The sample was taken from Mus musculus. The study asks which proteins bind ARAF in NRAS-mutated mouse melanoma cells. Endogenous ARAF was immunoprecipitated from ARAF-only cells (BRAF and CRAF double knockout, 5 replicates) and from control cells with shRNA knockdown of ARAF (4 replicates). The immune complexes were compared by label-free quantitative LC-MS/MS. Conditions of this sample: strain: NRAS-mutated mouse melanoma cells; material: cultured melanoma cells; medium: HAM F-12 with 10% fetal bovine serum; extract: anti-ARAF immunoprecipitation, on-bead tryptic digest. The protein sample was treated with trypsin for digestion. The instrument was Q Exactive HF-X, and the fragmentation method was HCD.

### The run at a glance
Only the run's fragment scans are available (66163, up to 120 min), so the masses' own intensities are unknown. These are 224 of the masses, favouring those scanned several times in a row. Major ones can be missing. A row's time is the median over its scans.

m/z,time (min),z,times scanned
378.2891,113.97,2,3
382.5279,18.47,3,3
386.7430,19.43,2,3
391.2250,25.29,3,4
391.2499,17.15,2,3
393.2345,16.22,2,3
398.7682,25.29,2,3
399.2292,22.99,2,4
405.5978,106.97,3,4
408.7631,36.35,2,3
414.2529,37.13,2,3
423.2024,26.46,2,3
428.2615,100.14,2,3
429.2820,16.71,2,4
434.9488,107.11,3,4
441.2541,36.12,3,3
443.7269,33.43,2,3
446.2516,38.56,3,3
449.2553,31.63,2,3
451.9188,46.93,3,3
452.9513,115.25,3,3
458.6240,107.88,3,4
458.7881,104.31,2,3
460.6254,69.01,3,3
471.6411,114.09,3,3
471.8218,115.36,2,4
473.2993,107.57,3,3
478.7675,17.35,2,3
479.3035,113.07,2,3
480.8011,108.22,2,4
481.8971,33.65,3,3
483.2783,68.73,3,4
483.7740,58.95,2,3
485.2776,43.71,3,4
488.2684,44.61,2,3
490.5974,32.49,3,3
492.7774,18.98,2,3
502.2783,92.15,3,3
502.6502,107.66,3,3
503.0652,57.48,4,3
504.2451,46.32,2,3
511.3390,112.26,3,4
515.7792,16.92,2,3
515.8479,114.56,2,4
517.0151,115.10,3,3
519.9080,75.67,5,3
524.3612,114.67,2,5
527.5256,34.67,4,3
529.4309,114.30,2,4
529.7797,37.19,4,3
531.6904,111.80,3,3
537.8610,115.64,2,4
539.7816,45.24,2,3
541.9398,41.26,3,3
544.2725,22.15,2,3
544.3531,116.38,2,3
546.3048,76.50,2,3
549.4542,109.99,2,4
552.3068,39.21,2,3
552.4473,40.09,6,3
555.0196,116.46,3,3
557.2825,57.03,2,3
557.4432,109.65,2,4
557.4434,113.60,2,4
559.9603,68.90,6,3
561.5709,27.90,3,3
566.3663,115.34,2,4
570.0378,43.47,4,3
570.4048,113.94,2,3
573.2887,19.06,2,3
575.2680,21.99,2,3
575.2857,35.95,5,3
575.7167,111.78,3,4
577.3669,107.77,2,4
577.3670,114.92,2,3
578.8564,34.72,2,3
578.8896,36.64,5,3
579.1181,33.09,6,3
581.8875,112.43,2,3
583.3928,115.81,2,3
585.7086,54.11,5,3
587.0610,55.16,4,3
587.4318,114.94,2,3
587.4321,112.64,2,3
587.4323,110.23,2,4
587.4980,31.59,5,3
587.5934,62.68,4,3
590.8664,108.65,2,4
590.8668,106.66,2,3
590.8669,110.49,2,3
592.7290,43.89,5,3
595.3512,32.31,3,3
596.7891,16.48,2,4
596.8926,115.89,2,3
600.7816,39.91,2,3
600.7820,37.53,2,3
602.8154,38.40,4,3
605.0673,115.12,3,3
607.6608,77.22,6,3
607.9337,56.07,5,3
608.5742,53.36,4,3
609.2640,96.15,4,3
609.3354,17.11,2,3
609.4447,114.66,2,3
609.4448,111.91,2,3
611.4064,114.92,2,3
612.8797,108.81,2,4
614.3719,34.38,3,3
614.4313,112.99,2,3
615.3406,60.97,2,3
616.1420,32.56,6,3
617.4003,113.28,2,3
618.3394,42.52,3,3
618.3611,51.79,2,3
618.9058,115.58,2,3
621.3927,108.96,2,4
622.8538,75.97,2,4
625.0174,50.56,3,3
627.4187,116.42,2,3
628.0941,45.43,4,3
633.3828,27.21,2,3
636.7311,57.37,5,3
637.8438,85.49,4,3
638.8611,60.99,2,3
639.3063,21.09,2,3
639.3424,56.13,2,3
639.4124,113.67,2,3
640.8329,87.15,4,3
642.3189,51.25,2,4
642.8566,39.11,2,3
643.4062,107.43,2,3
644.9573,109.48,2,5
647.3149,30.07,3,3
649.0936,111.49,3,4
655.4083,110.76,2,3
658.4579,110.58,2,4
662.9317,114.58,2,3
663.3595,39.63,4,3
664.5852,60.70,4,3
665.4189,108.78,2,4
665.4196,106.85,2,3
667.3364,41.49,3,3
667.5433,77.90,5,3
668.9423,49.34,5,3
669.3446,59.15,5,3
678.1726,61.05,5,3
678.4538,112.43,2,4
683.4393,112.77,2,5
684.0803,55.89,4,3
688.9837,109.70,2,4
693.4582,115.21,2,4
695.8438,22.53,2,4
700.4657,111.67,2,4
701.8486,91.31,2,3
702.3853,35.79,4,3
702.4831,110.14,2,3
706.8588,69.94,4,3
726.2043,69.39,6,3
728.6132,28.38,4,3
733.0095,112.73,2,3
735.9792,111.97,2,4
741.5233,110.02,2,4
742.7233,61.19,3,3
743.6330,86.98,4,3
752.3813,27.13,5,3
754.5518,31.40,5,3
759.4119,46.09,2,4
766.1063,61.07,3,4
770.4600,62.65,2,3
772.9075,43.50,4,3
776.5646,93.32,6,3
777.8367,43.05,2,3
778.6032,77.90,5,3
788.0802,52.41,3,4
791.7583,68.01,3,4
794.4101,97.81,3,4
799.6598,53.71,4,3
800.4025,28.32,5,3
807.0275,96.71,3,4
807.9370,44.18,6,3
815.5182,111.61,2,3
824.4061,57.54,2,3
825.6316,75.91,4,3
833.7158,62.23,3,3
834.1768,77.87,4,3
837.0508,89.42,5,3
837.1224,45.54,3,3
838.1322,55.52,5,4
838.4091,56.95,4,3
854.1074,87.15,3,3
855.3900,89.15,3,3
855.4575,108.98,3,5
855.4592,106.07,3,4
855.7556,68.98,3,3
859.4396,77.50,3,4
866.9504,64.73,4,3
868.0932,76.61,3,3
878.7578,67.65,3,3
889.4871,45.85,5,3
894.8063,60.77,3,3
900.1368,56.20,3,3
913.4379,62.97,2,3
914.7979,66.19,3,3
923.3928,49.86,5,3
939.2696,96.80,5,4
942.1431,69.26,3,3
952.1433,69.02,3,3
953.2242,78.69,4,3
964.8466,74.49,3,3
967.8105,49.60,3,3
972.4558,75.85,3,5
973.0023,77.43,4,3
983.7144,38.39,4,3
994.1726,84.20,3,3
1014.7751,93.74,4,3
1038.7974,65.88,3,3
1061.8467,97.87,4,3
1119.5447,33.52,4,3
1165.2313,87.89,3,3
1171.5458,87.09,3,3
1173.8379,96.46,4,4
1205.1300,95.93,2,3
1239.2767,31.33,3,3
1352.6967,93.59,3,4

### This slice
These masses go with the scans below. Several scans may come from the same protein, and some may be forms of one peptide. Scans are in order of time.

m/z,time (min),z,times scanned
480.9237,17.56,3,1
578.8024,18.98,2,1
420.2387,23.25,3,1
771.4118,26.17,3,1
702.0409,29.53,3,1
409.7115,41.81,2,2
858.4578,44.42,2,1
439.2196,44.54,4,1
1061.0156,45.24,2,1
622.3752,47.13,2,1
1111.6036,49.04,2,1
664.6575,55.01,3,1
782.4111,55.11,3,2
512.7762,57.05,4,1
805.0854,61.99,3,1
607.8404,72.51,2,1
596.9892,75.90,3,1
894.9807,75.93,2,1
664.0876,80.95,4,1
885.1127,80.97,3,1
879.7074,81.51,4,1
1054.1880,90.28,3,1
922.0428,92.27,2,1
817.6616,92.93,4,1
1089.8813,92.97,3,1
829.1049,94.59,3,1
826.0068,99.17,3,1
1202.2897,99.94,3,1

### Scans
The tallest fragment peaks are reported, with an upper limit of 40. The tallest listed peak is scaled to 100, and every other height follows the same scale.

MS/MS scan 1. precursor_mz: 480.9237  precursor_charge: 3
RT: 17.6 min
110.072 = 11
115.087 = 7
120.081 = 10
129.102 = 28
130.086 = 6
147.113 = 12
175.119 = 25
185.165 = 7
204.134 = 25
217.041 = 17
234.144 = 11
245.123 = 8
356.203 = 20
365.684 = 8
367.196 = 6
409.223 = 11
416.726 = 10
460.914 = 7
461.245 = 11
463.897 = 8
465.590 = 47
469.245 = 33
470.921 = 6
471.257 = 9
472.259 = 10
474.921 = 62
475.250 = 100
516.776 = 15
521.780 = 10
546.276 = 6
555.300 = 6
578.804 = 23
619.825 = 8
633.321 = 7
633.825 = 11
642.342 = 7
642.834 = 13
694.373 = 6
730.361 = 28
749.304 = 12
Peptide: QRNGVRPSHFSR
Match confidence: very high
From: Small ribosomal subunit protein eS19 (Rps19, Q9CZX8)
Identified fragments:
m/z 175.119: y1
m/z 409.223: y3
m/z 546.276: y4
m/z 730.361: y6
m/z 365.684: y6++
m/z 521.780: y9++
m/z 578.804: y10++
m/z 555.300: b5
m/z 356.203: b6++
m/z 516.776: b9++
m/z 633.825: b11++
m/z 245.123: y2-NH3
m/z 694.373: b6-NH3
m/z 474.921: prec-H2O+++
m/z 475.250: prec-NH3+++
m/z 110.072: Imm-H
m/z 120.081: Imm-F

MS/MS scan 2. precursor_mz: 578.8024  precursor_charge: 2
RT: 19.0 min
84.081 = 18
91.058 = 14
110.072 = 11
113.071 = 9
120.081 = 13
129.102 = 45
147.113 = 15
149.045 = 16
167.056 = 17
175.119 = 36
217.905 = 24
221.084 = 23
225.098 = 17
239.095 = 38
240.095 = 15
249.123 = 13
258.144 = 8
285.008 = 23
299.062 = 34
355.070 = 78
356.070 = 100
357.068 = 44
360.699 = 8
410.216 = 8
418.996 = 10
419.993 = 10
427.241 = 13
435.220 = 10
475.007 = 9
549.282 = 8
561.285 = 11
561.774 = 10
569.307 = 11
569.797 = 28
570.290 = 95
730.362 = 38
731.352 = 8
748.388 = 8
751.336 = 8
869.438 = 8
Peptide: NGVRPSHFSR
Match confidence: high
From: Small ribosomal subunit protein eS19 (Rps19, Q9CZX8)
Identified fragments:
m/z 175.119: y1
m/z 730.362: y6
m/z 427.241: b4
m/z 748.388: b7
m/z 869.438: y7-NH3
m/z 435.220: y7-NH3++
m/z 410.216: b4-NH3
m/z 731.352: b7-NH3
m/z 569.797: prec-H2O++
m/z 570.290: prec-NH3++
m/z 110.072: Imm-H
m/z 120.081: Imm-F

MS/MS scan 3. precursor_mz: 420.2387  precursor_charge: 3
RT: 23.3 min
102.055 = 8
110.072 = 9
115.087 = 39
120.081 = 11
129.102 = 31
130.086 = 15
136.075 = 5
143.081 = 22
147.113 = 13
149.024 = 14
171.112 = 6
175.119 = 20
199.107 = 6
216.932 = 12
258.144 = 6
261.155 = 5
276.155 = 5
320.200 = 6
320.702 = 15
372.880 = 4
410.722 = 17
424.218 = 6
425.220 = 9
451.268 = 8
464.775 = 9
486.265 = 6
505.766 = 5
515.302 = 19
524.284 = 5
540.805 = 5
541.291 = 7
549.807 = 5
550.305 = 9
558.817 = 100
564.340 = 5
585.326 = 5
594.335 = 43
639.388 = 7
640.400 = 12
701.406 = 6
Peptide: AASTARHLYLR
Match confidence: very high
From: Small ribosomal subunit protein eS19 (Rps19, Q9CZX8)
Identified fragments:
m/z 175.119: y1
m/z 451.268: y3
m/z 564.340: y4
m/z 701.406: y5
m/z 464.775: y7++
m/z 515.302: y8++
m/z 558.817: y9++
m/z 372.880: y9+++
m/z 594.335: y10++
m/z 143.081: b2
m/z 486.265: b9++
m/z 549.807: y9-H2O++
m/z 550.305: y9-NH3++
m/z 585.326: y10-H2O++
m/z 115.087: a2
m/z 110.072: Imm-H
m/z 136.075: Imm-Y

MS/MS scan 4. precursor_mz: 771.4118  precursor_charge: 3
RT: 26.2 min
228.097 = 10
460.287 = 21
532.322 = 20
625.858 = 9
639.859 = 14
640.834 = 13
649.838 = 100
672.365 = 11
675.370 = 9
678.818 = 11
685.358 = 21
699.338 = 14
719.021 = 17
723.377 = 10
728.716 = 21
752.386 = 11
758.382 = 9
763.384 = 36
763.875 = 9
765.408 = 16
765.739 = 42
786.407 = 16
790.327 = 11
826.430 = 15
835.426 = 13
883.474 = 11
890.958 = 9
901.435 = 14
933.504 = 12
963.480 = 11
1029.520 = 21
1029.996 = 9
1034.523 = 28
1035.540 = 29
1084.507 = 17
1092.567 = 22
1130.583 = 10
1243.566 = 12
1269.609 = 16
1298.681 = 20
Peptide: unassigned

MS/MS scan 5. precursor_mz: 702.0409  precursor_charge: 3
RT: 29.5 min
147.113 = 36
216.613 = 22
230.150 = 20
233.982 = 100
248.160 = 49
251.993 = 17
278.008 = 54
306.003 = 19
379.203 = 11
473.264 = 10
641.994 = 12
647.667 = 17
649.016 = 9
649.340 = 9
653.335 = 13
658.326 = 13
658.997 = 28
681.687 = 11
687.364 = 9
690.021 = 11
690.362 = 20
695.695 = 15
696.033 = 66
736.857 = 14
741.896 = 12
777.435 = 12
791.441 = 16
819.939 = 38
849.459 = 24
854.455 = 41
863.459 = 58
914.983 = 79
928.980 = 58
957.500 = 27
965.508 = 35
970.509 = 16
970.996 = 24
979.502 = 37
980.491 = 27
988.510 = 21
Peptide: AASTARHLYLRGGAGVGSMTK
Match confidence: high
From: Small ribosomal subunit protein eS19 (Rps19, Q9CZX8)
Identified fragments:
m/z 147.113: y1
m/z 248.160: y2
m/z 379.203: y3
m/z 741.896: b15++
m/z 791.441: b16++
m/z 819.939: b17++
m/z 863.459: b18++
m/z 928.980: b19++
m/z 979.502: b20++
m/z 230.150: y2-H2O
m/z 854.455: b18-H2O++
m/z 970.996: b20-NH3++
m/z 696.033: prec-H2O+++

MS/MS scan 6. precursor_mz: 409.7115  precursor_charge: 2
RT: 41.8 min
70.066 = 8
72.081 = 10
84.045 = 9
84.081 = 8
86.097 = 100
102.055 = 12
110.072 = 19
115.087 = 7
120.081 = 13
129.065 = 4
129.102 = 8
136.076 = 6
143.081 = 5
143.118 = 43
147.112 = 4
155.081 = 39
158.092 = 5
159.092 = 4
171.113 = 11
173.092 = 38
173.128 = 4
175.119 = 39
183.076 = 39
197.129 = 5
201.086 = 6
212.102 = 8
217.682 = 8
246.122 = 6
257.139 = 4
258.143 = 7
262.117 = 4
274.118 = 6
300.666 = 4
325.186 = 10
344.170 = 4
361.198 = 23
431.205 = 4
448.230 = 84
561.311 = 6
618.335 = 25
Peptide: EAGLSWR
Match confidence: very high
From: Eukaryotic translation initiation factor 4 gamma 1 (Eif4g1, Q6NZJ6)
Identified fragments:
m/z 175.119: y1
m/z 361.198: y2
m/z 448.230: y3
m/z 561.311: y4
m/z 618.335: y5
m/z 201.086: b2
m/z 158.092: y1-NH3
m/z 344.170: y2-NH3
m/z 431.205: y3-NH3
m/z 300.666: y5-H2O++
m/z 183.076: b2-H2O
m/z 102.055: a1
m/z 173.092: a2
m/z 129.065: int AG
m/z 143.118: int GL-CO
m/z 171.113: int GL
m/z 246.122: int SW-CO
m/z 258.143: int GLS
m/z 274.118: int SW
m/z 84.045: Imm-E-H2O
m/z 86.097: Imm-L/I
m/z 159.092: Imm-W

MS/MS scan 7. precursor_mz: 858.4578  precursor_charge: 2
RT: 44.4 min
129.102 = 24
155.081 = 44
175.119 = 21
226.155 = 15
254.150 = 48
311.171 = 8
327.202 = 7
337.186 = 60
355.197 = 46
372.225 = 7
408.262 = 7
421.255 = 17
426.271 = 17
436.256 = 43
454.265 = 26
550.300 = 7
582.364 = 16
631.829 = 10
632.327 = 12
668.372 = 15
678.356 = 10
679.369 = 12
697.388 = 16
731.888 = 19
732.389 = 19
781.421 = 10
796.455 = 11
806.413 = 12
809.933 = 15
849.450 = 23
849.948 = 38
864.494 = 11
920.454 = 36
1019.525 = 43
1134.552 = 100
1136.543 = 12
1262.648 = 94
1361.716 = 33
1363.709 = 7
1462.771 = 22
Peptide: PGVTVKDVNQQEFVR
Match confidence: very high
From: Small ribosomal subunit protein eS19 (Rps19, Q9CZX8)
Identified fragments:
m/z 175.119: y1
m/z 421.255: y3
m/z 550.300: y4
m/z 678.356: y5
m/z 806.413: y6
m/z 920.454: y7
m/z 1019.525: y8
m/z 1134.552: y9
m/z 1262.648: y10
m/z 631.829: y10++
m/z 1361.716: y11
m/z 1462.771: y12
m/z 731.888: y12++
m/z 781.421: y13++
m/z 809.933: y14++
m/z 155.081: b2
m/z 254.150: b3
m/z 355.197: b4
m/z 454.265: b5
m/z 582.364: b6
m/z 697.388: b7
m/z 796.455: b8
m/z 337.186: b4-H2O
m/z 436.256: b5-H2O
m/z 226.155: a3
m/z 327.202: a4
m/z 426.271: a5
m/z 849.450: prec-H2O++
m/z 849.948: prec-NH3++
m/z 632.327: y10++ M+1
m/z 732.389: y12++ M+1

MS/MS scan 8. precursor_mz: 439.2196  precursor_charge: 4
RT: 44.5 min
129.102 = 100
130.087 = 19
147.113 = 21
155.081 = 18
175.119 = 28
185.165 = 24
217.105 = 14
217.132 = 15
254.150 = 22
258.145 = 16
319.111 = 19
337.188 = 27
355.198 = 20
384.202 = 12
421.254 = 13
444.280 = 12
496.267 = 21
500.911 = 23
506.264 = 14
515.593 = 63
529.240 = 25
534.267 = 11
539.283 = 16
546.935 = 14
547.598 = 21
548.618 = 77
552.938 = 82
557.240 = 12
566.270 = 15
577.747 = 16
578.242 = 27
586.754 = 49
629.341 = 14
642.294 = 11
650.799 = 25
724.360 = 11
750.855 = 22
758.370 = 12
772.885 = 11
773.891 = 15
Against scan 7, this peptide measures about 37.95 Da heavier. Shared peaks include that scan's b2, b3, b4, y1 and y3. Moved by the same mass, divided by the ion's charge: scan 7's y10++ to 650.799, y12++ to 750.855.
Peptide: PGVTVKDVNQQEFVR plus a calcium ion in place of two protons (+37.947 Da), site not determined
Match confidence: high
From: Small ribosomal subunit protein eS19 (Rps19, Q9CZX8)
Identified fragments:
m/z 175.119: y1
m/z 421.254: y3
m/z 529.240: y8++
m/z 586.754: y9++
m/z 650.799: y10++
m/z 750.855: y12++
m/z 500.911: y12+++
m/z 552.938: y14+++
m/z 155.081: b2
m/z 254.150: b3
m/z 355.198: b4
m/z 577.747: y9-H2O++
m/z 578.242: y9-NH3++
m/z 642.294: y10-NH3++
m/z 337.188: b4-H2O
m/z 258.145: int GVT

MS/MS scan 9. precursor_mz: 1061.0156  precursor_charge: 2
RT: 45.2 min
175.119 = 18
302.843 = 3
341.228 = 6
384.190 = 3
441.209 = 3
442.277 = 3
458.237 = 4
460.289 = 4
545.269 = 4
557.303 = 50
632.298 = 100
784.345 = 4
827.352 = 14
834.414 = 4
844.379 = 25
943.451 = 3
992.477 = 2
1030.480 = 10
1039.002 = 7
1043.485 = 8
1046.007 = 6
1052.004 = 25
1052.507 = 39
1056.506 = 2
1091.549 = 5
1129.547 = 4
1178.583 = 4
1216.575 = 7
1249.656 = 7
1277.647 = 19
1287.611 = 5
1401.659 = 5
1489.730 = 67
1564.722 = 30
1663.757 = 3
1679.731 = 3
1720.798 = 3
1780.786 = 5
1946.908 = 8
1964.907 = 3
Peptide: ALRTDYNASVSVPDSSGPER
Match confidence: very high
From: Heterogeneous nuclear ribonucleoprotein K (Hnrnpk, P61979)
Identified fragments:
m/z 175.119: y1
m/z 458.237: y4
m/z 545.269: y5
m/z 632.298: y6
m/z 844.379: y8
m/z 943.451: y9
m/z 1030.480: y10
m/z 1129.547: y11
m/z 1216.575: y12
m/z 1287.611: y13
m/z 1401.659: y14
m/z 1564.722: y15
m/z 1679.731: y16
m/z 1780.786: y17
m/z 341.228: b3
m/z 442.277: b4
m/z 557.303: b5
m/z 834.414: b7
m/z 992.477: b9
m/z 1091.549: b10
m/z 1178.583: b11
m/z 1277.647: b12
m/z 1489.730: b14
m/z 1720.798: b17
m/z 1946.908: b19
m/z 384.190: y3-NH3
m/z 441.209: y4-NH3
m/z 827.352: y8-NH3
m/z 1249.656: a12
m/z 1052.004: prec-H2O++
m/z 1052.507: prec-NH3++

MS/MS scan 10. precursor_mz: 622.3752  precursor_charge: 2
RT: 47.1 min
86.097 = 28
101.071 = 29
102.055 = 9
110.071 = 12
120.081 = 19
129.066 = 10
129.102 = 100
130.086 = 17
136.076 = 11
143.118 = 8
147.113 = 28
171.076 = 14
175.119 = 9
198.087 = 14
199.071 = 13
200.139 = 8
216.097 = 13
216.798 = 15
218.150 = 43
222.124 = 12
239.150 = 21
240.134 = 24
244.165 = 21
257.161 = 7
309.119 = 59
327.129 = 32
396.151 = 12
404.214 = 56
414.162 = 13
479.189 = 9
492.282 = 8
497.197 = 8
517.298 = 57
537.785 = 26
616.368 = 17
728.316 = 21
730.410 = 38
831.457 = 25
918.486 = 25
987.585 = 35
Peptide: KQPSVLVTFPK
Match confidence: high
From: Ankyrin repeat domain-containing protein 17 (Ankrd17, Q99NH0)
Identified fragments:
m/z 147.113: y1
m/z 244.165: y2
m/z 492.282: y4
m/z 987.585: y9
m/z 257.161: b2
m/z 129.102: y1-H2O
m/z 130.086: y1-NH3
m/z 239.150: b2-H2O
m/z 240.134: b2-NH3
m/z 86.097: Imm-L/I
m/z 101.071: Imm-Q
m/z 120.081: Imm-F

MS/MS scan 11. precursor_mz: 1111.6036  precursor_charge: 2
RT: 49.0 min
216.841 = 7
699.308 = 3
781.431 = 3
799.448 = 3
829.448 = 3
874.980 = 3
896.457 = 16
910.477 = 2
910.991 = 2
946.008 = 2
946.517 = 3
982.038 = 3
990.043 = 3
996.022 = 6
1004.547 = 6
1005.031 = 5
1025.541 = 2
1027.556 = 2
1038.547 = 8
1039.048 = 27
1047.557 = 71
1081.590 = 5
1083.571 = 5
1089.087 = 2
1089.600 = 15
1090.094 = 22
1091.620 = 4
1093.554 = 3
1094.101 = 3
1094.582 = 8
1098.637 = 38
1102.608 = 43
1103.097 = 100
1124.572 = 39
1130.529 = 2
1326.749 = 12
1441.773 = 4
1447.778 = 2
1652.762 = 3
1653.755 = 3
Peptide: LTPQGQRDLDRIAGQVAAANK
Match confidence: very high
From: Small ribosomal subunit protein eS19 (Rps19, Q9CZX8)
Identified fragments:
m/z 829.448: y9
m/z 1098.637: y11
m/z 1326.749: y13
m/z 1441.773: y14
m/z 799.448: y15++
m/z 1004.547: y19++
m/z 781.431: b7
m/z 896.457: b8
m/z 1124.572: b10
m/z 874.980: b16++
m/z 910.477: b17++
m/z 946.008: b18++
m/z 1038.547: b20++
m/z 996.022: y19-NH3++
m/z 1447.778: b13-NH3
m/z 1102.608: prec-H2O++
m/z 1103.097: prec-NH3++
m/z 946.517: b18++ M+1

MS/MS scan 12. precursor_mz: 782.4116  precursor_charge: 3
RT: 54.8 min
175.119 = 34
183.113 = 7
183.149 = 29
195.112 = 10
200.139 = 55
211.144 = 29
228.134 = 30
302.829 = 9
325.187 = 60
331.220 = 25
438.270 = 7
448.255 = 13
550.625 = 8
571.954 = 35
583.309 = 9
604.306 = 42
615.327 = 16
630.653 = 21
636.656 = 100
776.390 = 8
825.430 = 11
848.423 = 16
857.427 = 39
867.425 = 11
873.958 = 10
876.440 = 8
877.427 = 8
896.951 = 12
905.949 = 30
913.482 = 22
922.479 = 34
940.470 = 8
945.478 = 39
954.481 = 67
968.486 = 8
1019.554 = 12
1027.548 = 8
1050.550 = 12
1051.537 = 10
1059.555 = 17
Peptide: NLPLPPPPPPRGGDLM(ox)AYDRR
Match confidence: high
From: Heterogeneous nuclear ribonucleoprotein K (Hnrnpk, P61979)
Identified fragments:
m/z 175.119: y1
m/z 331.220: y2
m/z 940.470: y7
m/z 857.427: y15++
m/z 905.949: y16++
m/z 954.481: y17++
m/z 1059.555: y19++
m/z 228.134: b2
m/z 325.187: b3
m/z 438.270: b4
m/z 825.430: y15-CH4SO++
m/z 848.423: y15-H2O++
m/z 873.958: y16-CH4SO++
m/z 896.951: y16-H2O++
m/z 922.479: y17-CH4SO++
m/z 945.478: y17-H2O++
m/z 1027.548: y19-CH4SO++
m/z 1050.550: y19-H2O++
m/z 200.139: a2
m/z 183.149: int LP-CO
m/z 195.112: int PP
m/z 211.144: int LP

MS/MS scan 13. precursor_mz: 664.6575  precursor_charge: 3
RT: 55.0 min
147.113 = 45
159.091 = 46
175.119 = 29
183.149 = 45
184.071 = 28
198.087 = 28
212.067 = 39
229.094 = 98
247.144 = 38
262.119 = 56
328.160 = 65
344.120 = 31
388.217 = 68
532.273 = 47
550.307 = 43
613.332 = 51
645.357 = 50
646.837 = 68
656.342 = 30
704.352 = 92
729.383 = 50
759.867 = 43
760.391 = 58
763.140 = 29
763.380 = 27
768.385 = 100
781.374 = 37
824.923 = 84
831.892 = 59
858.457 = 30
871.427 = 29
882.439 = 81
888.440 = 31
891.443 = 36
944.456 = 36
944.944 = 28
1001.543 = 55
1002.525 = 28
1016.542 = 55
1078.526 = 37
Peptide: NNDLQDNYLTELNRNR
Match confidence: high
From: Leucine zipper protein 1 (Luzp1, Q8R4U7)
Identified fragments:
m/z 175.119: y1
m/z 646.837: y10++
m/z 704.352: y11++
m/z 768.385: y12++
m/z 824.923: y13++
m/z 882.439: y14++
m/z 229.094: b2
m/z 344.120: b3
m/z 759.867: y12-NH3++
m/z 212.067: b2-NH3
Probably co-isolated: NNVLQFPQPGSK [z=2] - y1 147.113, b3 328.160, y4 388.217, y6 613.332, y9 1001.543

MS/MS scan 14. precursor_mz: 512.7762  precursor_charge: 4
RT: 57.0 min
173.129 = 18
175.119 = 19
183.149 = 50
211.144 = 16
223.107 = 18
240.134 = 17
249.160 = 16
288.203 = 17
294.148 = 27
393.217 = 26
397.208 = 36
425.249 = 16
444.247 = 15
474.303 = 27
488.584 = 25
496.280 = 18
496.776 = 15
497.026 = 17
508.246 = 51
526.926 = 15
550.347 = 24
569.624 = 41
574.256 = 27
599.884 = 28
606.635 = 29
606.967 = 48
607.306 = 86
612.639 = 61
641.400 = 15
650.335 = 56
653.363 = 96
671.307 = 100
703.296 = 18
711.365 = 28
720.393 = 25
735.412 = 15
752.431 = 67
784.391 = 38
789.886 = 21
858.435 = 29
Peptide: SRNTDEM(ox)VELRILLQSK
Match confidence: high
From: Heterogeneous nuclear ribonucleoprotein K (Hnrnpk, P61979)
Identified fragments:
m/z 550.347: y9++
m/z 599.884: y10++
m/z 574.256: b5
m/z 703.296: b6
m/z 496.776: prec-CH4SO++++
m/z 497.026: prec-CH4SO++++ M+1
Probably co-isolated: KQPALDVLYDVM(ox)K [z=3] - y2 294.148, y3 393.217, b4 425.249, y4 508.246, b6 653.363, y5 671.307, b7 752.431, y6 784.391

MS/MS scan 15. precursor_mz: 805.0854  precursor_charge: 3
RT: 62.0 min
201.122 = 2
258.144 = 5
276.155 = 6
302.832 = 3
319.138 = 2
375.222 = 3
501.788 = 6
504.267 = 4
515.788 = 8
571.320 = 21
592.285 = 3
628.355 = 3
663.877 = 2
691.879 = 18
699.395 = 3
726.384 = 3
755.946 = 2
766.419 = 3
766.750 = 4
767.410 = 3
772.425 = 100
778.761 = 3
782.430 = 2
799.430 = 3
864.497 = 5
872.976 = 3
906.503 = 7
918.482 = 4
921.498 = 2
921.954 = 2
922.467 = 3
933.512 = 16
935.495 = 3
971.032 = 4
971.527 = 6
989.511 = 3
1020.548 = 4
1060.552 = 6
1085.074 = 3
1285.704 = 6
Peptide: REATLPPVS(ph)PPKAALSVDEVEK
Match confidence: very high
From: Eukaryotic translation initiation factor 4 gamma 1 (Eif4g1, Q6NZJ6)
Identified fragments:
m/z 276.155: y2
m/z 375.222: y3
m/z 504.267: y4
m/z 918.482: y8
m/z 989.511: y9
m/z 1060.552: y10
m/z 1285.704: y12
m/z 691.879: y13++
m/z 921.954: y17++
m/z 571.320: b5
m/z 864.497: b8
m/z 258.144: y2-H2O
m/z 726.384: y14-H3PO4++
m/z 872.976: y17-H3PO4++
m/z 933.512: b9-H3PO4
m/z 515.788: b10-H3PO4++
m/z 628.355: b12-H3PO4++
m/z 663.877: b13-H3PO4++
m/z 699.395: b14-H3PO4++
m/z 755.946: b15-H3PO4++
m/z 906.503: b18-H3PO4++
m/z 971.032: b19-H3PO4++
m/z 1020.548: b20-H3PO4++
m/z 1085.074: b21-H3PO4++
m/z 772.425: prec-H3PO4+++
m/z 201.122: int LS
m/z 971.527: b19-H3PO4++ M+1

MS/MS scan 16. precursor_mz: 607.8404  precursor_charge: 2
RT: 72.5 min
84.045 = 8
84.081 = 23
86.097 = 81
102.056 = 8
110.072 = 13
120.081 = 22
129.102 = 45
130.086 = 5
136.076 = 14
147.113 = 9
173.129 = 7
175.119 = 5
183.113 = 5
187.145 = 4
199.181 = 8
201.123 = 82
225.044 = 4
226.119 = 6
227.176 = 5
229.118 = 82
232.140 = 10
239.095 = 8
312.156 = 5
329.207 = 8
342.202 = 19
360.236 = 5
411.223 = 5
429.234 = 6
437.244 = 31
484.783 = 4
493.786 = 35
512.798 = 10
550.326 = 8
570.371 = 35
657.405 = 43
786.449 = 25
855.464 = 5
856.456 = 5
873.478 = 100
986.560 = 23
Peptide: DLISESPIKGR
Match confidence: very high
From: Heterogeneous nuclear ribonucleoprotein K (Hnrnpk, P61979)
Identified fragments:
m/z 175.119: y1
m/z 232.140: y2
m/z 360.236: y3
m/z 570.371: y5
m/z 657.405: y6
m/z 329.207: y6++
m/z 786.449: y7
m/z 873.478: y8
m/z 437.244: y8++
m/z 986.560: y9
m/z 493.786: y9++
m/z 550.326: y10++
m/z 229.118: b2
m/z 342.202: b3
m/z 429.234: b4
m/z 855.464: y8-H2O
m/z 856.456: y8-NH3
m/z 484.783: y9-H2O++
m/z 411.223: b4-H2O
m/z 201.123: a2
m/z 199.181: int LI-CO
m/z 227.176: int LI
m/z 84.045: Imm-E-H2O
m/z 84.081: Imm-K-NH3
m/z 86.097: Imm-L/I
m/z 102.056: Imm-E

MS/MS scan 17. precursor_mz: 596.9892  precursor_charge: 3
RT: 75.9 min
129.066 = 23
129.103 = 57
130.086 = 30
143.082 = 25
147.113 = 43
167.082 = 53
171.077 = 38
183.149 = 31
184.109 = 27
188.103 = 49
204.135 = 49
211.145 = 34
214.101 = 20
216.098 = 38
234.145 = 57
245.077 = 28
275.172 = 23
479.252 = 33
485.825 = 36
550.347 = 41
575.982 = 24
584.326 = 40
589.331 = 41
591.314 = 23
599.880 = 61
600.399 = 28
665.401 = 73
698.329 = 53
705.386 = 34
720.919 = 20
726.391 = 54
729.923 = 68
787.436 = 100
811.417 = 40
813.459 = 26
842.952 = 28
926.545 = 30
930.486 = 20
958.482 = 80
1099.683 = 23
Peptide: NTDEMVELRILLQSK
Match confidence: very high
From: Heterogeneous nuclear ribonucleoprotein K (Hnrnpk, P61979)
Identified fragments:
m/z 147.113: y1
m/z 234.145: y2
m/z 485.825: y8++
m/z 1099.683: y9
m/z 550.347: y9++
m/z 599.880: y10++
m/z 665.401: y11++
m/z 729.923: y12++
m/z 787.436: y13++
m/z 216.098: b2
m/z 129.103: y1-H2O
m/z 130.086: y1-NH3
m/z 720.919: y12-H2O++
m/z 188.103: a2
m/z 591.314: prec-NH3+++
m/z 245.077: int DE

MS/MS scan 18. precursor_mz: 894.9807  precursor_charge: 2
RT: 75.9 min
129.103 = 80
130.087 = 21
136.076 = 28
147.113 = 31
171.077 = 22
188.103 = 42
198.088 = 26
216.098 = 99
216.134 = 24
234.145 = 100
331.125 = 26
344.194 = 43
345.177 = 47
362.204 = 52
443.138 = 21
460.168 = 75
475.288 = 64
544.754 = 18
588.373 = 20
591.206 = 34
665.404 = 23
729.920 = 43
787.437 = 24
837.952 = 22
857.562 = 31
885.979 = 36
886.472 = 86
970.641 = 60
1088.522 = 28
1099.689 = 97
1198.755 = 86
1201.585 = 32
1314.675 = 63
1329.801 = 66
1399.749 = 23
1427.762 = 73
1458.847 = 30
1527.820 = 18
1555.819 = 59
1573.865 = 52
Same neutral mass as scan 17, in a different charge state and at about the same time. Shared peaks include scan 17's b2, y1, y2, y9, y11++, y12++ and y13++.
Peptide: NTDEMVELRILLQSK
Match confidence: very high
From: Heterogeneous nuclear ribonucleoprotein K (Hnrnpk, P61979)
Identified fragments:
m/z 147.113: y1
m/z 234.145: y2
m/z 362.204: y3
m/z 475.288: y4
m/z 588.373: y5
m/z 857.562: y7
m/z 970.641: y8
m/z 1099.689: y9
m/z 1198.755: y10
m/z 1329.801: y11
m/z 665.404: y11++
m/z 1458.847: y12
m/z 729.920: y12++
m/z 1573.865: y13
m/z 787.437: y13++
m/z 837.952: y14++
m/z 216.098: b2
m/z 331.125: b3
m/z 460.168: b4
m/z 591.206: b5
m/z 544.754: b9++
m/z 1201.585: b10
m/z 1314.675: b11
m/z 1427.762: b12
m/z 1555.819: b13
m/z 129.103: y1-H2O
m/z 130.087: y1-NH3
m/z 216.134: y2-H2O
m/z 344.194: y3-H2O
m/z 345.177: y3-NH3
m/z 198.088: b2-H2O
m/z 443.138: b4-NH3
m/z 188.103: a2
m/z 1527.820: a13
m/z 885.979: prec-H2O++
m/z 886.472: prec-NH3++

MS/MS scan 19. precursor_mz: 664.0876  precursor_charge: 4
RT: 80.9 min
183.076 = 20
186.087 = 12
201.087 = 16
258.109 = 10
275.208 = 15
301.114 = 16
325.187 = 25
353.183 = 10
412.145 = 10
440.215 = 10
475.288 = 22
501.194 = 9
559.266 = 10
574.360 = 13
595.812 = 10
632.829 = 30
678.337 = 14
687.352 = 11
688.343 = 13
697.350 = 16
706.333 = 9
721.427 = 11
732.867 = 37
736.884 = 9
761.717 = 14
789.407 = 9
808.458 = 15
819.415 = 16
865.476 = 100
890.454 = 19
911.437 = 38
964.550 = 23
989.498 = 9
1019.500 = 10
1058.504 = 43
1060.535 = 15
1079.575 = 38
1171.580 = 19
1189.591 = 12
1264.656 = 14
Peptide: EAGLSWREFLAEGQDVGSFVAEKK
Match confidence: very high
From: Eukaryotic translation initiation factor 4 gamma 1 (Eif4g1, Q6NZJ6)
Identified fragments:
m/z 275.208: y2
m/z 475.288: y4
m/z 574.360: y5
m/z 721.427: y6
m/z 808.458: y7
m/z 865.476: y8
m/z 964.550: y9
m/z 1079.575: y10
m/z 1264.656: y12
m/z 632.829: y12++
m/z 697.350: y13++
m/z 732.867: y14++
m/z 789.407: y15++
m/z 761.717: y20+++
m/z 201.087: b2
m/z 258.109: b3
m/z 1189.591: b10
m/z 595.812: y11-NH3++
m/z 688.343: y13-H2O++
m/z 183.076: b2-H2O
m/z 353.183: b4-H2O
m/z 440.215: b5-H2O
m/z 911.437: b8-H2O
m/z 1058.504: b9-H2O
m/z 1171.580: b10-H2O
m/z 186.087: int GQ
m/z 301.114: int GQD
m/z 559.266: int SWRE

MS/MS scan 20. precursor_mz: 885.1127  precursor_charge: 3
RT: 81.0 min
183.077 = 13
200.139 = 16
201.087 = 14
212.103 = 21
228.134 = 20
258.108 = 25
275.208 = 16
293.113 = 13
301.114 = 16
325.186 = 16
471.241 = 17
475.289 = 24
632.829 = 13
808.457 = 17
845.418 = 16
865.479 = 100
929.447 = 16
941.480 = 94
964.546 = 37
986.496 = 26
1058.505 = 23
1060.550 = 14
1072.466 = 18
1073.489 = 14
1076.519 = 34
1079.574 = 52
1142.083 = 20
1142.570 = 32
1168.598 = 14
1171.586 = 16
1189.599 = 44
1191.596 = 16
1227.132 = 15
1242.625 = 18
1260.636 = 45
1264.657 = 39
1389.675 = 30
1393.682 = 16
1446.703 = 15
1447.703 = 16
The same neutral mass as scan 19, at another charge and at about the same time. Shared peaks include scan 19's y2, y4, y7, y8, y9, y10, y12 and y12++.
Peptide: EAGLSWREFLAEGQDVGSFVAEKK
Match confidence: very high
From: Eukaryotic translation initiation factor 4 gamma 1 (Eif4g1, Q6NZJ6)
Identified fragments:
m/z 275.208: y2
m/z 475.289: y4
m/z 808.457: y7
m/z 865.479: y8
m/z 964.546: y9
m/z 1079.574: y10
m/z 1264.657: y12
m/z 632.829: y12++
m/z 1142.083: y20++
m/z 1227.132: y22++
m/z 201.087: b2
m/z 258.108: b3
m/z 929.447: b8
m/z 1076.519: b9
m/z 1189.599: b10
m/z 1260.636: b11
m/z 1389.675: b12
m/z 1446.703: b13
m/z 1447.703: y14-NH3
m/z 183.077: b2-H2O
m/z 1058.505: b9-H2O
m/z 1171.586: b10-H2O
m/z 1242.625: b11-H2O
m/z 301.114: int GQD

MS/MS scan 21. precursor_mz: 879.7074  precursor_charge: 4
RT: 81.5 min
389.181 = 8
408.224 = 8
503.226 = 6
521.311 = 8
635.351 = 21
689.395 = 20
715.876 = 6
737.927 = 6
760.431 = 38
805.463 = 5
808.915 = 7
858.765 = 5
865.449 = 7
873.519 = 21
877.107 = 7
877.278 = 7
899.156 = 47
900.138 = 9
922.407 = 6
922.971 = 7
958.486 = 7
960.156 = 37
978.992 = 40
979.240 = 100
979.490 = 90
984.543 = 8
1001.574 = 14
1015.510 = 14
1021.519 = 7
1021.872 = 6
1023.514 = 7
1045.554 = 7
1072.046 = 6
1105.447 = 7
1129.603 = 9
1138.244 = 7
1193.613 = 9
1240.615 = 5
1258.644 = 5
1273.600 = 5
Peptide: LLKDGGSNQRVFDWIDANLNEQQIASNTLVR picked at isotope +1
Match confidence: high
From: Eukaryotic translation initiation factor 4 gamma 1 (Eif4g1, Q6NZJ6)
Identified fragments:
m/z 689.395: y6
m/z 760.431: y7
m/z 873.519: y8
m/z 1001.574: y9
m/z 715.876: b13++
m/z 808.915: b14++
m/z 865.449: b15++
m/z 922.971: b16++
m/z 958.486: b17++
m/z 1015.510: b18++
m/z 1072.046: b19++
m/z 984.543: y9-NH3

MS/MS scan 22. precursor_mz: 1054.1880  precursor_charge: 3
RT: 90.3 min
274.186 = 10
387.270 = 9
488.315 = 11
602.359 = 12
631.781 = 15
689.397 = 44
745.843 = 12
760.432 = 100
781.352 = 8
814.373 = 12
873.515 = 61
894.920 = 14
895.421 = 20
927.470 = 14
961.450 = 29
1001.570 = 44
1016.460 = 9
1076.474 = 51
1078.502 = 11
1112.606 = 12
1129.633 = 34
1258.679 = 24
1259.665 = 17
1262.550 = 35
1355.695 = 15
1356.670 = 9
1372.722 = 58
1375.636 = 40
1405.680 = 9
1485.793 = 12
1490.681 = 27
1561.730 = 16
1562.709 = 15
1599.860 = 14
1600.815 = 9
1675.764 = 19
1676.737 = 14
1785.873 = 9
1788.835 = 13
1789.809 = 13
Peptide: DGGSNQRVFDWIDANLNEQQIASNTLVR
Match confidence: very high
From: Eukaryotic translation initiation factor 4 gamma 1 (Eif4g1, Q6NZJ6)
Identified fragments:
m/z 274.186: y2
m/z 387.270: y3
m/z 488.315: y4
m/z 602.359: y5
m/z 689.397: y6
m/z 760.432: y7
m/z 873.515: y8
m/z 1001.570: y9
m/z 1129.633: y10
m/z 1258.679: y11
m/z 1372.722: y12
m/z 1485.793: y13
m/z 1599.860: y14
m/z 814.373: b8
m/z 961.450: b9
m/z 1076.474: b10
m/z 1262.550: b11
m/z 631.781: b11++
m/z 1375.636: b12
m/z 1490.681: b13
m/z 745.843: b13++
m/z 1561.730: b14
m/z 781.352: b14++
m/z 1675.764: b15
m/z 1788.835: b16
m/z 894.920: b16++
m/z 1016.460: b18++
m/z 1112.606: y10-NH3
m/z 1355.695: y12-NH3
m/z 1356.670: y23-H2O++
m/z 895.421: b16++ M+1

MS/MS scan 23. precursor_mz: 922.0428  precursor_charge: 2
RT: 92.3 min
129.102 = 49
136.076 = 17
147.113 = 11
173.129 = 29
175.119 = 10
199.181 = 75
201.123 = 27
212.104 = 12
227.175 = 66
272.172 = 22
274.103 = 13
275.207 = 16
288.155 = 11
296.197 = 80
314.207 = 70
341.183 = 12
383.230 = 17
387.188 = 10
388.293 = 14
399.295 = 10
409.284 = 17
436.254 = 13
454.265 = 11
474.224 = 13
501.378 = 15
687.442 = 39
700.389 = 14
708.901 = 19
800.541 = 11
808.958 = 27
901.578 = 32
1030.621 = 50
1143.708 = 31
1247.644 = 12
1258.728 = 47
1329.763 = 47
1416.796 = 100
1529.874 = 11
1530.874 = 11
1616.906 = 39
Peptide: ILSISADIETIGEILKK
Match confidence: very high
From: Heterogeneous nuclear ribonucleoprotein K (Hnrnpk, P61979)
Identified fragments:
m/z 147.113: y1
m/z 275.207: y2
m/z 388.293: y3
m/z 501.378: y4
m/z 687.442: y6
m/z 901.578: y8
m/z 1030.621: y9
m/z 1143.708: y10
m/z 1258.728: y11
m/z 1329.763: y12
m/z 1416.796: y13
m/z 708.901: y13++
m/z 1529.874: y14
m/z 1616.906: y15
m/z 808.958: y15++
m/z 227.175: b2
m/z 314.207: b3
m/z 700.389: b7
m/z 129.102: y1-H2O
m/z 296.197: b3-H2O
m/z 409.284: b4-H2O
m/z 199.181: a2
m/z 173.129: int LS-CO
m/z 201.123: int LS
m/z 274.103: int SAD
m/z 288.155: int SIS
m/z 387.188: int ISAD
m/z 1530.874: y14 M+1

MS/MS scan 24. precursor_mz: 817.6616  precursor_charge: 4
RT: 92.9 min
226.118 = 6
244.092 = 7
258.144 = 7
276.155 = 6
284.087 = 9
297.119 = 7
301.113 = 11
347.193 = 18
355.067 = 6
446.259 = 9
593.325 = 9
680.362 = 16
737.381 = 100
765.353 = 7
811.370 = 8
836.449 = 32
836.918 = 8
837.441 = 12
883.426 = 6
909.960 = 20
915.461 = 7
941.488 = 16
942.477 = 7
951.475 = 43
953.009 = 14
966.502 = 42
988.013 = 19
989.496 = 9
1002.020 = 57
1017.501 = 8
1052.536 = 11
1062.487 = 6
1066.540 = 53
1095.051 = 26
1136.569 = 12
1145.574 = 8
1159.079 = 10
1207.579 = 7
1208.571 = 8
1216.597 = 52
Peptide: VGMLWREAGLSWREFLAEGQDVGSFVAEK
Match confidence: very high
From: Eukaryotic translation initiation factor 4 gamma 1 (Eif4g1, Q6NZJ6)
Identified fragments:
m/z 276.155: y2
m/z 347.193: y3
m/z 446.259: y4
m/z 593.325: y5
m/z 680.362: y6
m/z 737.381: y7
m/z 836.449: y8
m/z 951.475: y9
m/z 1136.569: y11
m/z 909.960: b15++
m/z 966.502: b16++
m/z 1002.020: b17++
m/z 1066.540: b18++
m/z 1095.051: b19++
m/z 1159.079: b20++
m/z 1216.597: b21++
m/z 258.144: y2-H2O
m/z 1207.579: b21-H2O++
m/z 244.092: int QD
m/z 301.113: int GQD

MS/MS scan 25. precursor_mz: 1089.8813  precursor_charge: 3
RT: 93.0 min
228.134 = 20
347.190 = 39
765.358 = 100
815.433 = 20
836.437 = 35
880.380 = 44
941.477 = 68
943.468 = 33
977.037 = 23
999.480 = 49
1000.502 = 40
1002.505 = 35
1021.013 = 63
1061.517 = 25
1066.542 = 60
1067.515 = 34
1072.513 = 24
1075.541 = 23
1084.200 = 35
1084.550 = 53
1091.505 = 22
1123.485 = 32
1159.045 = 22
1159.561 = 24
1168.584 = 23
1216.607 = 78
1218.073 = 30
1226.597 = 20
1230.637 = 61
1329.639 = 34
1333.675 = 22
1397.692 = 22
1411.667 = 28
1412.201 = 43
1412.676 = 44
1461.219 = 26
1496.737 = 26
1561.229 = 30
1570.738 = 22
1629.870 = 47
The same neutral mass as scan 24, in a different charge state and at about the same time. The peaks in common include that scan's b18++, b21++, y3 and y8.
Peptide: VGMLWREAGLSWREFLAEGQDVGSFVAEK
Match confidence: high
From: Eukaryotic translation initiation factor 4 gamma 1 (Eif4g1, Q6NZJ6)
Identified fragments:
m/z 347.190: y3
m/z 836.437: y8
m/z 941.477: y17++
m/z 943.468: b8
m/z 1000.502: b9
m/z 1066.542: b18++
m/z 1216.607: b21++
m/z 1411.667: b25++
m/z 1461.219: b26++
m/z 1496.737: b27++
m/z 1061.517: y10-H2O
m/z 1329.639: b24-NH3++
m/z 1084.200: prec-NH3+++

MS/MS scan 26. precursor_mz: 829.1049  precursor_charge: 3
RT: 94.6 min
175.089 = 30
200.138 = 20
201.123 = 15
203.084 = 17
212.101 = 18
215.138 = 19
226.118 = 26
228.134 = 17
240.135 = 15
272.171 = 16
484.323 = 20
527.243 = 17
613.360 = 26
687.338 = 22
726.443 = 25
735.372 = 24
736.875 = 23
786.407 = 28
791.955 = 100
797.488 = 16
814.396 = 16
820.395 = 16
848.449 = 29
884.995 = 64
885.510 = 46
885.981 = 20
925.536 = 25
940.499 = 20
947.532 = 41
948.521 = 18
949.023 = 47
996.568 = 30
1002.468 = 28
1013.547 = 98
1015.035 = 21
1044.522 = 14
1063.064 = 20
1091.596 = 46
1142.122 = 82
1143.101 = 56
Peptide: AMTGVEQWPYRAVAQALEVIPR
Match confidence: very high
From: T-complex protein 1 subunit gamma (Cct3, P80318)
Identified fragments:
m/z 272.171: y2
m/z 484.323: y4
m/z 613.360: y5
m/z 726.443: y6
m/z 797.488: y7
m/z 925.536: y8
m/z 996.568: y9
m/z 791.955: y14++
m/z 884.995: y15++
m/z 949.023: y16++
m/z 1013.547: y17++
m/z 1063.064: y18++
m/z 1091.596: y19++
m/z 1142.122: y20++
m/z 203.084: b2
m/z 940.499: y16-NH3++
m/z 175.089: a2

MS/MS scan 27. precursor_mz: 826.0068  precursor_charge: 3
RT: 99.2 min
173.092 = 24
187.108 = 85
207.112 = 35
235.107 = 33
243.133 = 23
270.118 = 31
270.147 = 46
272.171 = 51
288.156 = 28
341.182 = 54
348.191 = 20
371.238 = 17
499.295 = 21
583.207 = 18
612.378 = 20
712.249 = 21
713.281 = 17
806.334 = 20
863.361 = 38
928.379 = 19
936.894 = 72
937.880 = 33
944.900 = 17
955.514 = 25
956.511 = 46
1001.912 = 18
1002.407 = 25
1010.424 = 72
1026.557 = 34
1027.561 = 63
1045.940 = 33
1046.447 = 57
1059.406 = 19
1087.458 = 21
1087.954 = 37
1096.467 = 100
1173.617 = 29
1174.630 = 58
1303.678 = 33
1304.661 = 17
Peptide: SVTAFFNWLREAEDEES(ph)DHN
Match confidence: high
From: Eukaryotic translation initiation factor 4 gamma 1 (Eif4g1, Q6NZJ6)
Identified fragments:
m/z 270.118: y2
m/z 1059.406: y16++
m/z 187.108: b2
m/z 288.156: b3
m/z 1046.447: b17++
m/z 583.207: y5-H3PO4
m/z 712.249: y6-H3PO4
m/z 806.334: y13-H3PO4++
m/z 863.361: y14-H3PO4++
m/z 936.894: y15-H3PO4++
m/z 1010.424: y16-H3PO4++
m/z 1045.940: y17-H3PO4++
m/z 1096.467: y18-H3PO4++
m/z 270.147: b3-H2O
m/z 341.182: b4-H2O
m/z 173.092: int TA

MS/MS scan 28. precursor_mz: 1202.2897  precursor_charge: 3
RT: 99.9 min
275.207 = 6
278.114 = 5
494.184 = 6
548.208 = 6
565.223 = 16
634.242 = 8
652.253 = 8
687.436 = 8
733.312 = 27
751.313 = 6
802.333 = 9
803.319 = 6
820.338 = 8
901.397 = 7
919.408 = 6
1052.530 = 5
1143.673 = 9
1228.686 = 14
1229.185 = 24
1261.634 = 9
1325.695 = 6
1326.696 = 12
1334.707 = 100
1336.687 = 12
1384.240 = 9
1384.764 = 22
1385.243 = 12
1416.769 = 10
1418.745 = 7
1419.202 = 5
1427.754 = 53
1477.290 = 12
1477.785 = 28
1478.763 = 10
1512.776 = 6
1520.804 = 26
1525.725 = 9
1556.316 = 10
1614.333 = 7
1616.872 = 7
Against scan 23, this peptide measures about 1761.78 Da heavier. Shared peaks include that scan's y2, y6, y13 and y15.
Peptide: TDYNASVSVPDSSGPERILSISADIETIGEILKK
Match confidence: high
From: Heterogeneous nuclear ribonucleoprotein K (Hnrnpk, P61979)
Identified fragments:
m/z 275.207: y2
m/z 687.436: y6
m/z 1143.673: y10
m/z 1416.769: y13
m/z 1616.872: y15
m/z 1228.686: y23++
m/z 1334.707: y25++
m/z 1384.240: y26++
m/z 1427.754: y27++
m/z 1477.290: y28++
m/z 1520.804: y29++
m/z 1556.316: y30++
m/z 494.184: b4
m/z 565.223: b5
m/z 652.253: b6
m/z 751.313: b7
m/z 1325.695: y25-H2O++
m/z 1418.745: y27-H2O++
m/z 548.208: b5-NH3
m/z 634.242: b6-H2O
m/z 733.312: b7-H2O
m/z 820.338: b8-H2O
m/z 919.408: b9-H2O
m/z 1229.185: y23++ M+1
m/z 1477.785: y28++ M+1

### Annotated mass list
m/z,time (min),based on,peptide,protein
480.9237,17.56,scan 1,QRNGVRPSHFSR,Rps19
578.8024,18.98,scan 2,NGVRPSHFSR,Rps19
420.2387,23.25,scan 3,AASTARHLYLR,Rps19
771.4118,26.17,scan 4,unknown,-
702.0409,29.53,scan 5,AASTARHLYLRGGAGVGSMTK,Rps19
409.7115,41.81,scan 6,EAGLSWR,Eif4g1
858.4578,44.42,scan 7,PGVTVKDVNQQEFVR,Rps19
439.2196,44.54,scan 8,PGVTVKDVNQQEFVR with a calcium ion in place of two protons (+37.947 Da) (unlocalised),Rps19
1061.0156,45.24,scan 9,ALRTDYNASVSVPDSSGPER,Hnrnpk
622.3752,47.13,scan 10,KQPSVLVTFPK,Ankrd17
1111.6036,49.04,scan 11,LTPQGQRDLDRIAGQVAAANK,Rps19
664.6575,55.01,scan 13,NNDLQDNYLTELNRNR,Luzp1
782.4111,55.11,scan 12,NLPLPPPPPPRGGDLM(ox)AYDRR,Hnrnpk
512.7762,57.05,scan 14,SRNTDEM(ox)VELRILLQSK,Hnrnpk
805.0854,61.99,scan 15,REATLPPVS(ph)PPKAALSVDEVEK,Eif4g1
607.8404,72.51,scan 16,DLISESPIKGR,Hnrnpk
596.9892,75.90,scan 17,NTDEMVELRILLQSK,Hnrnpk
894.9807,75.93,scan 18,NTDEMVELRILLQSK,Hnrnpk
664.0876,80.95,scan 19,EAGLSWREFLAEGQDVGSFVAEKK,Eif4g1
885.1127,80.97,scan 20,EAGLSWREFLAEGQDVGSFVAEKK,Eif4g1
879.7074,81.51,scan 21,LLKDGGSNQRVFDWIDANLNEQQIASNTLVR picked at isotope +1,Eif4g1
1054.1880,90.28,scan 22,DGGSNQRVFDWIDANLNEQQIASNTLVR,Eif4g1
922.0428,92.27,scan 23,ILSISADIETIGEILKK,Hnrnpk
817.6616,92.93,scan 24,VGMLWREAGLSWREFLAEGQDVGSFVAEK,Eif4g1
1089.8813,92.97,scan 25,VGMLWREAGLSWREFLAEGQDVGSFVAEK,Eif4g1
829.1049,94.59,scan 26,AMTGVEQWPYRAVAQALEVIPR,Cct3
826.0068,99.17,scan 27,SVTAFFNWLREAEDEES(ph)DHN,Eif4g1
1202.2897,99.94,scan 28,TDYNASVSVPDSSGPERILSISADIETIGEILKK,Hnrnpk

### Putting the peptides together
- Scans 1, 2, 3, 5, 7, 8 and 11: 6 peptides of Small ribosomal subunit protein eS19 (Rps19, Q9CZX8). These scans cover residues 2-16, 57-77, 83-94 and 123-143 of its 145 residues.
- Scans 6, 15, 19, 20, 21, 22, 24, 25 and 27: 7 peptides of Eukaryotic translation initiation factor 4 gamma 1 (Eif4g1, Q6NZJ6). These scans cover residues 1223-1244, 1392-1421, 1450-1480 and 1581-1600 of its 1600 residues.
- Scans 9, 12, 14, 16, 17, 18, 23 and 28: 7 peptides of Heterogeneous nuclear ribonucleoprotein K (Hnrnpk, P61979). These scans cover residues 36-52, 67-103, 211-221 and 306-326 of its 463 residues.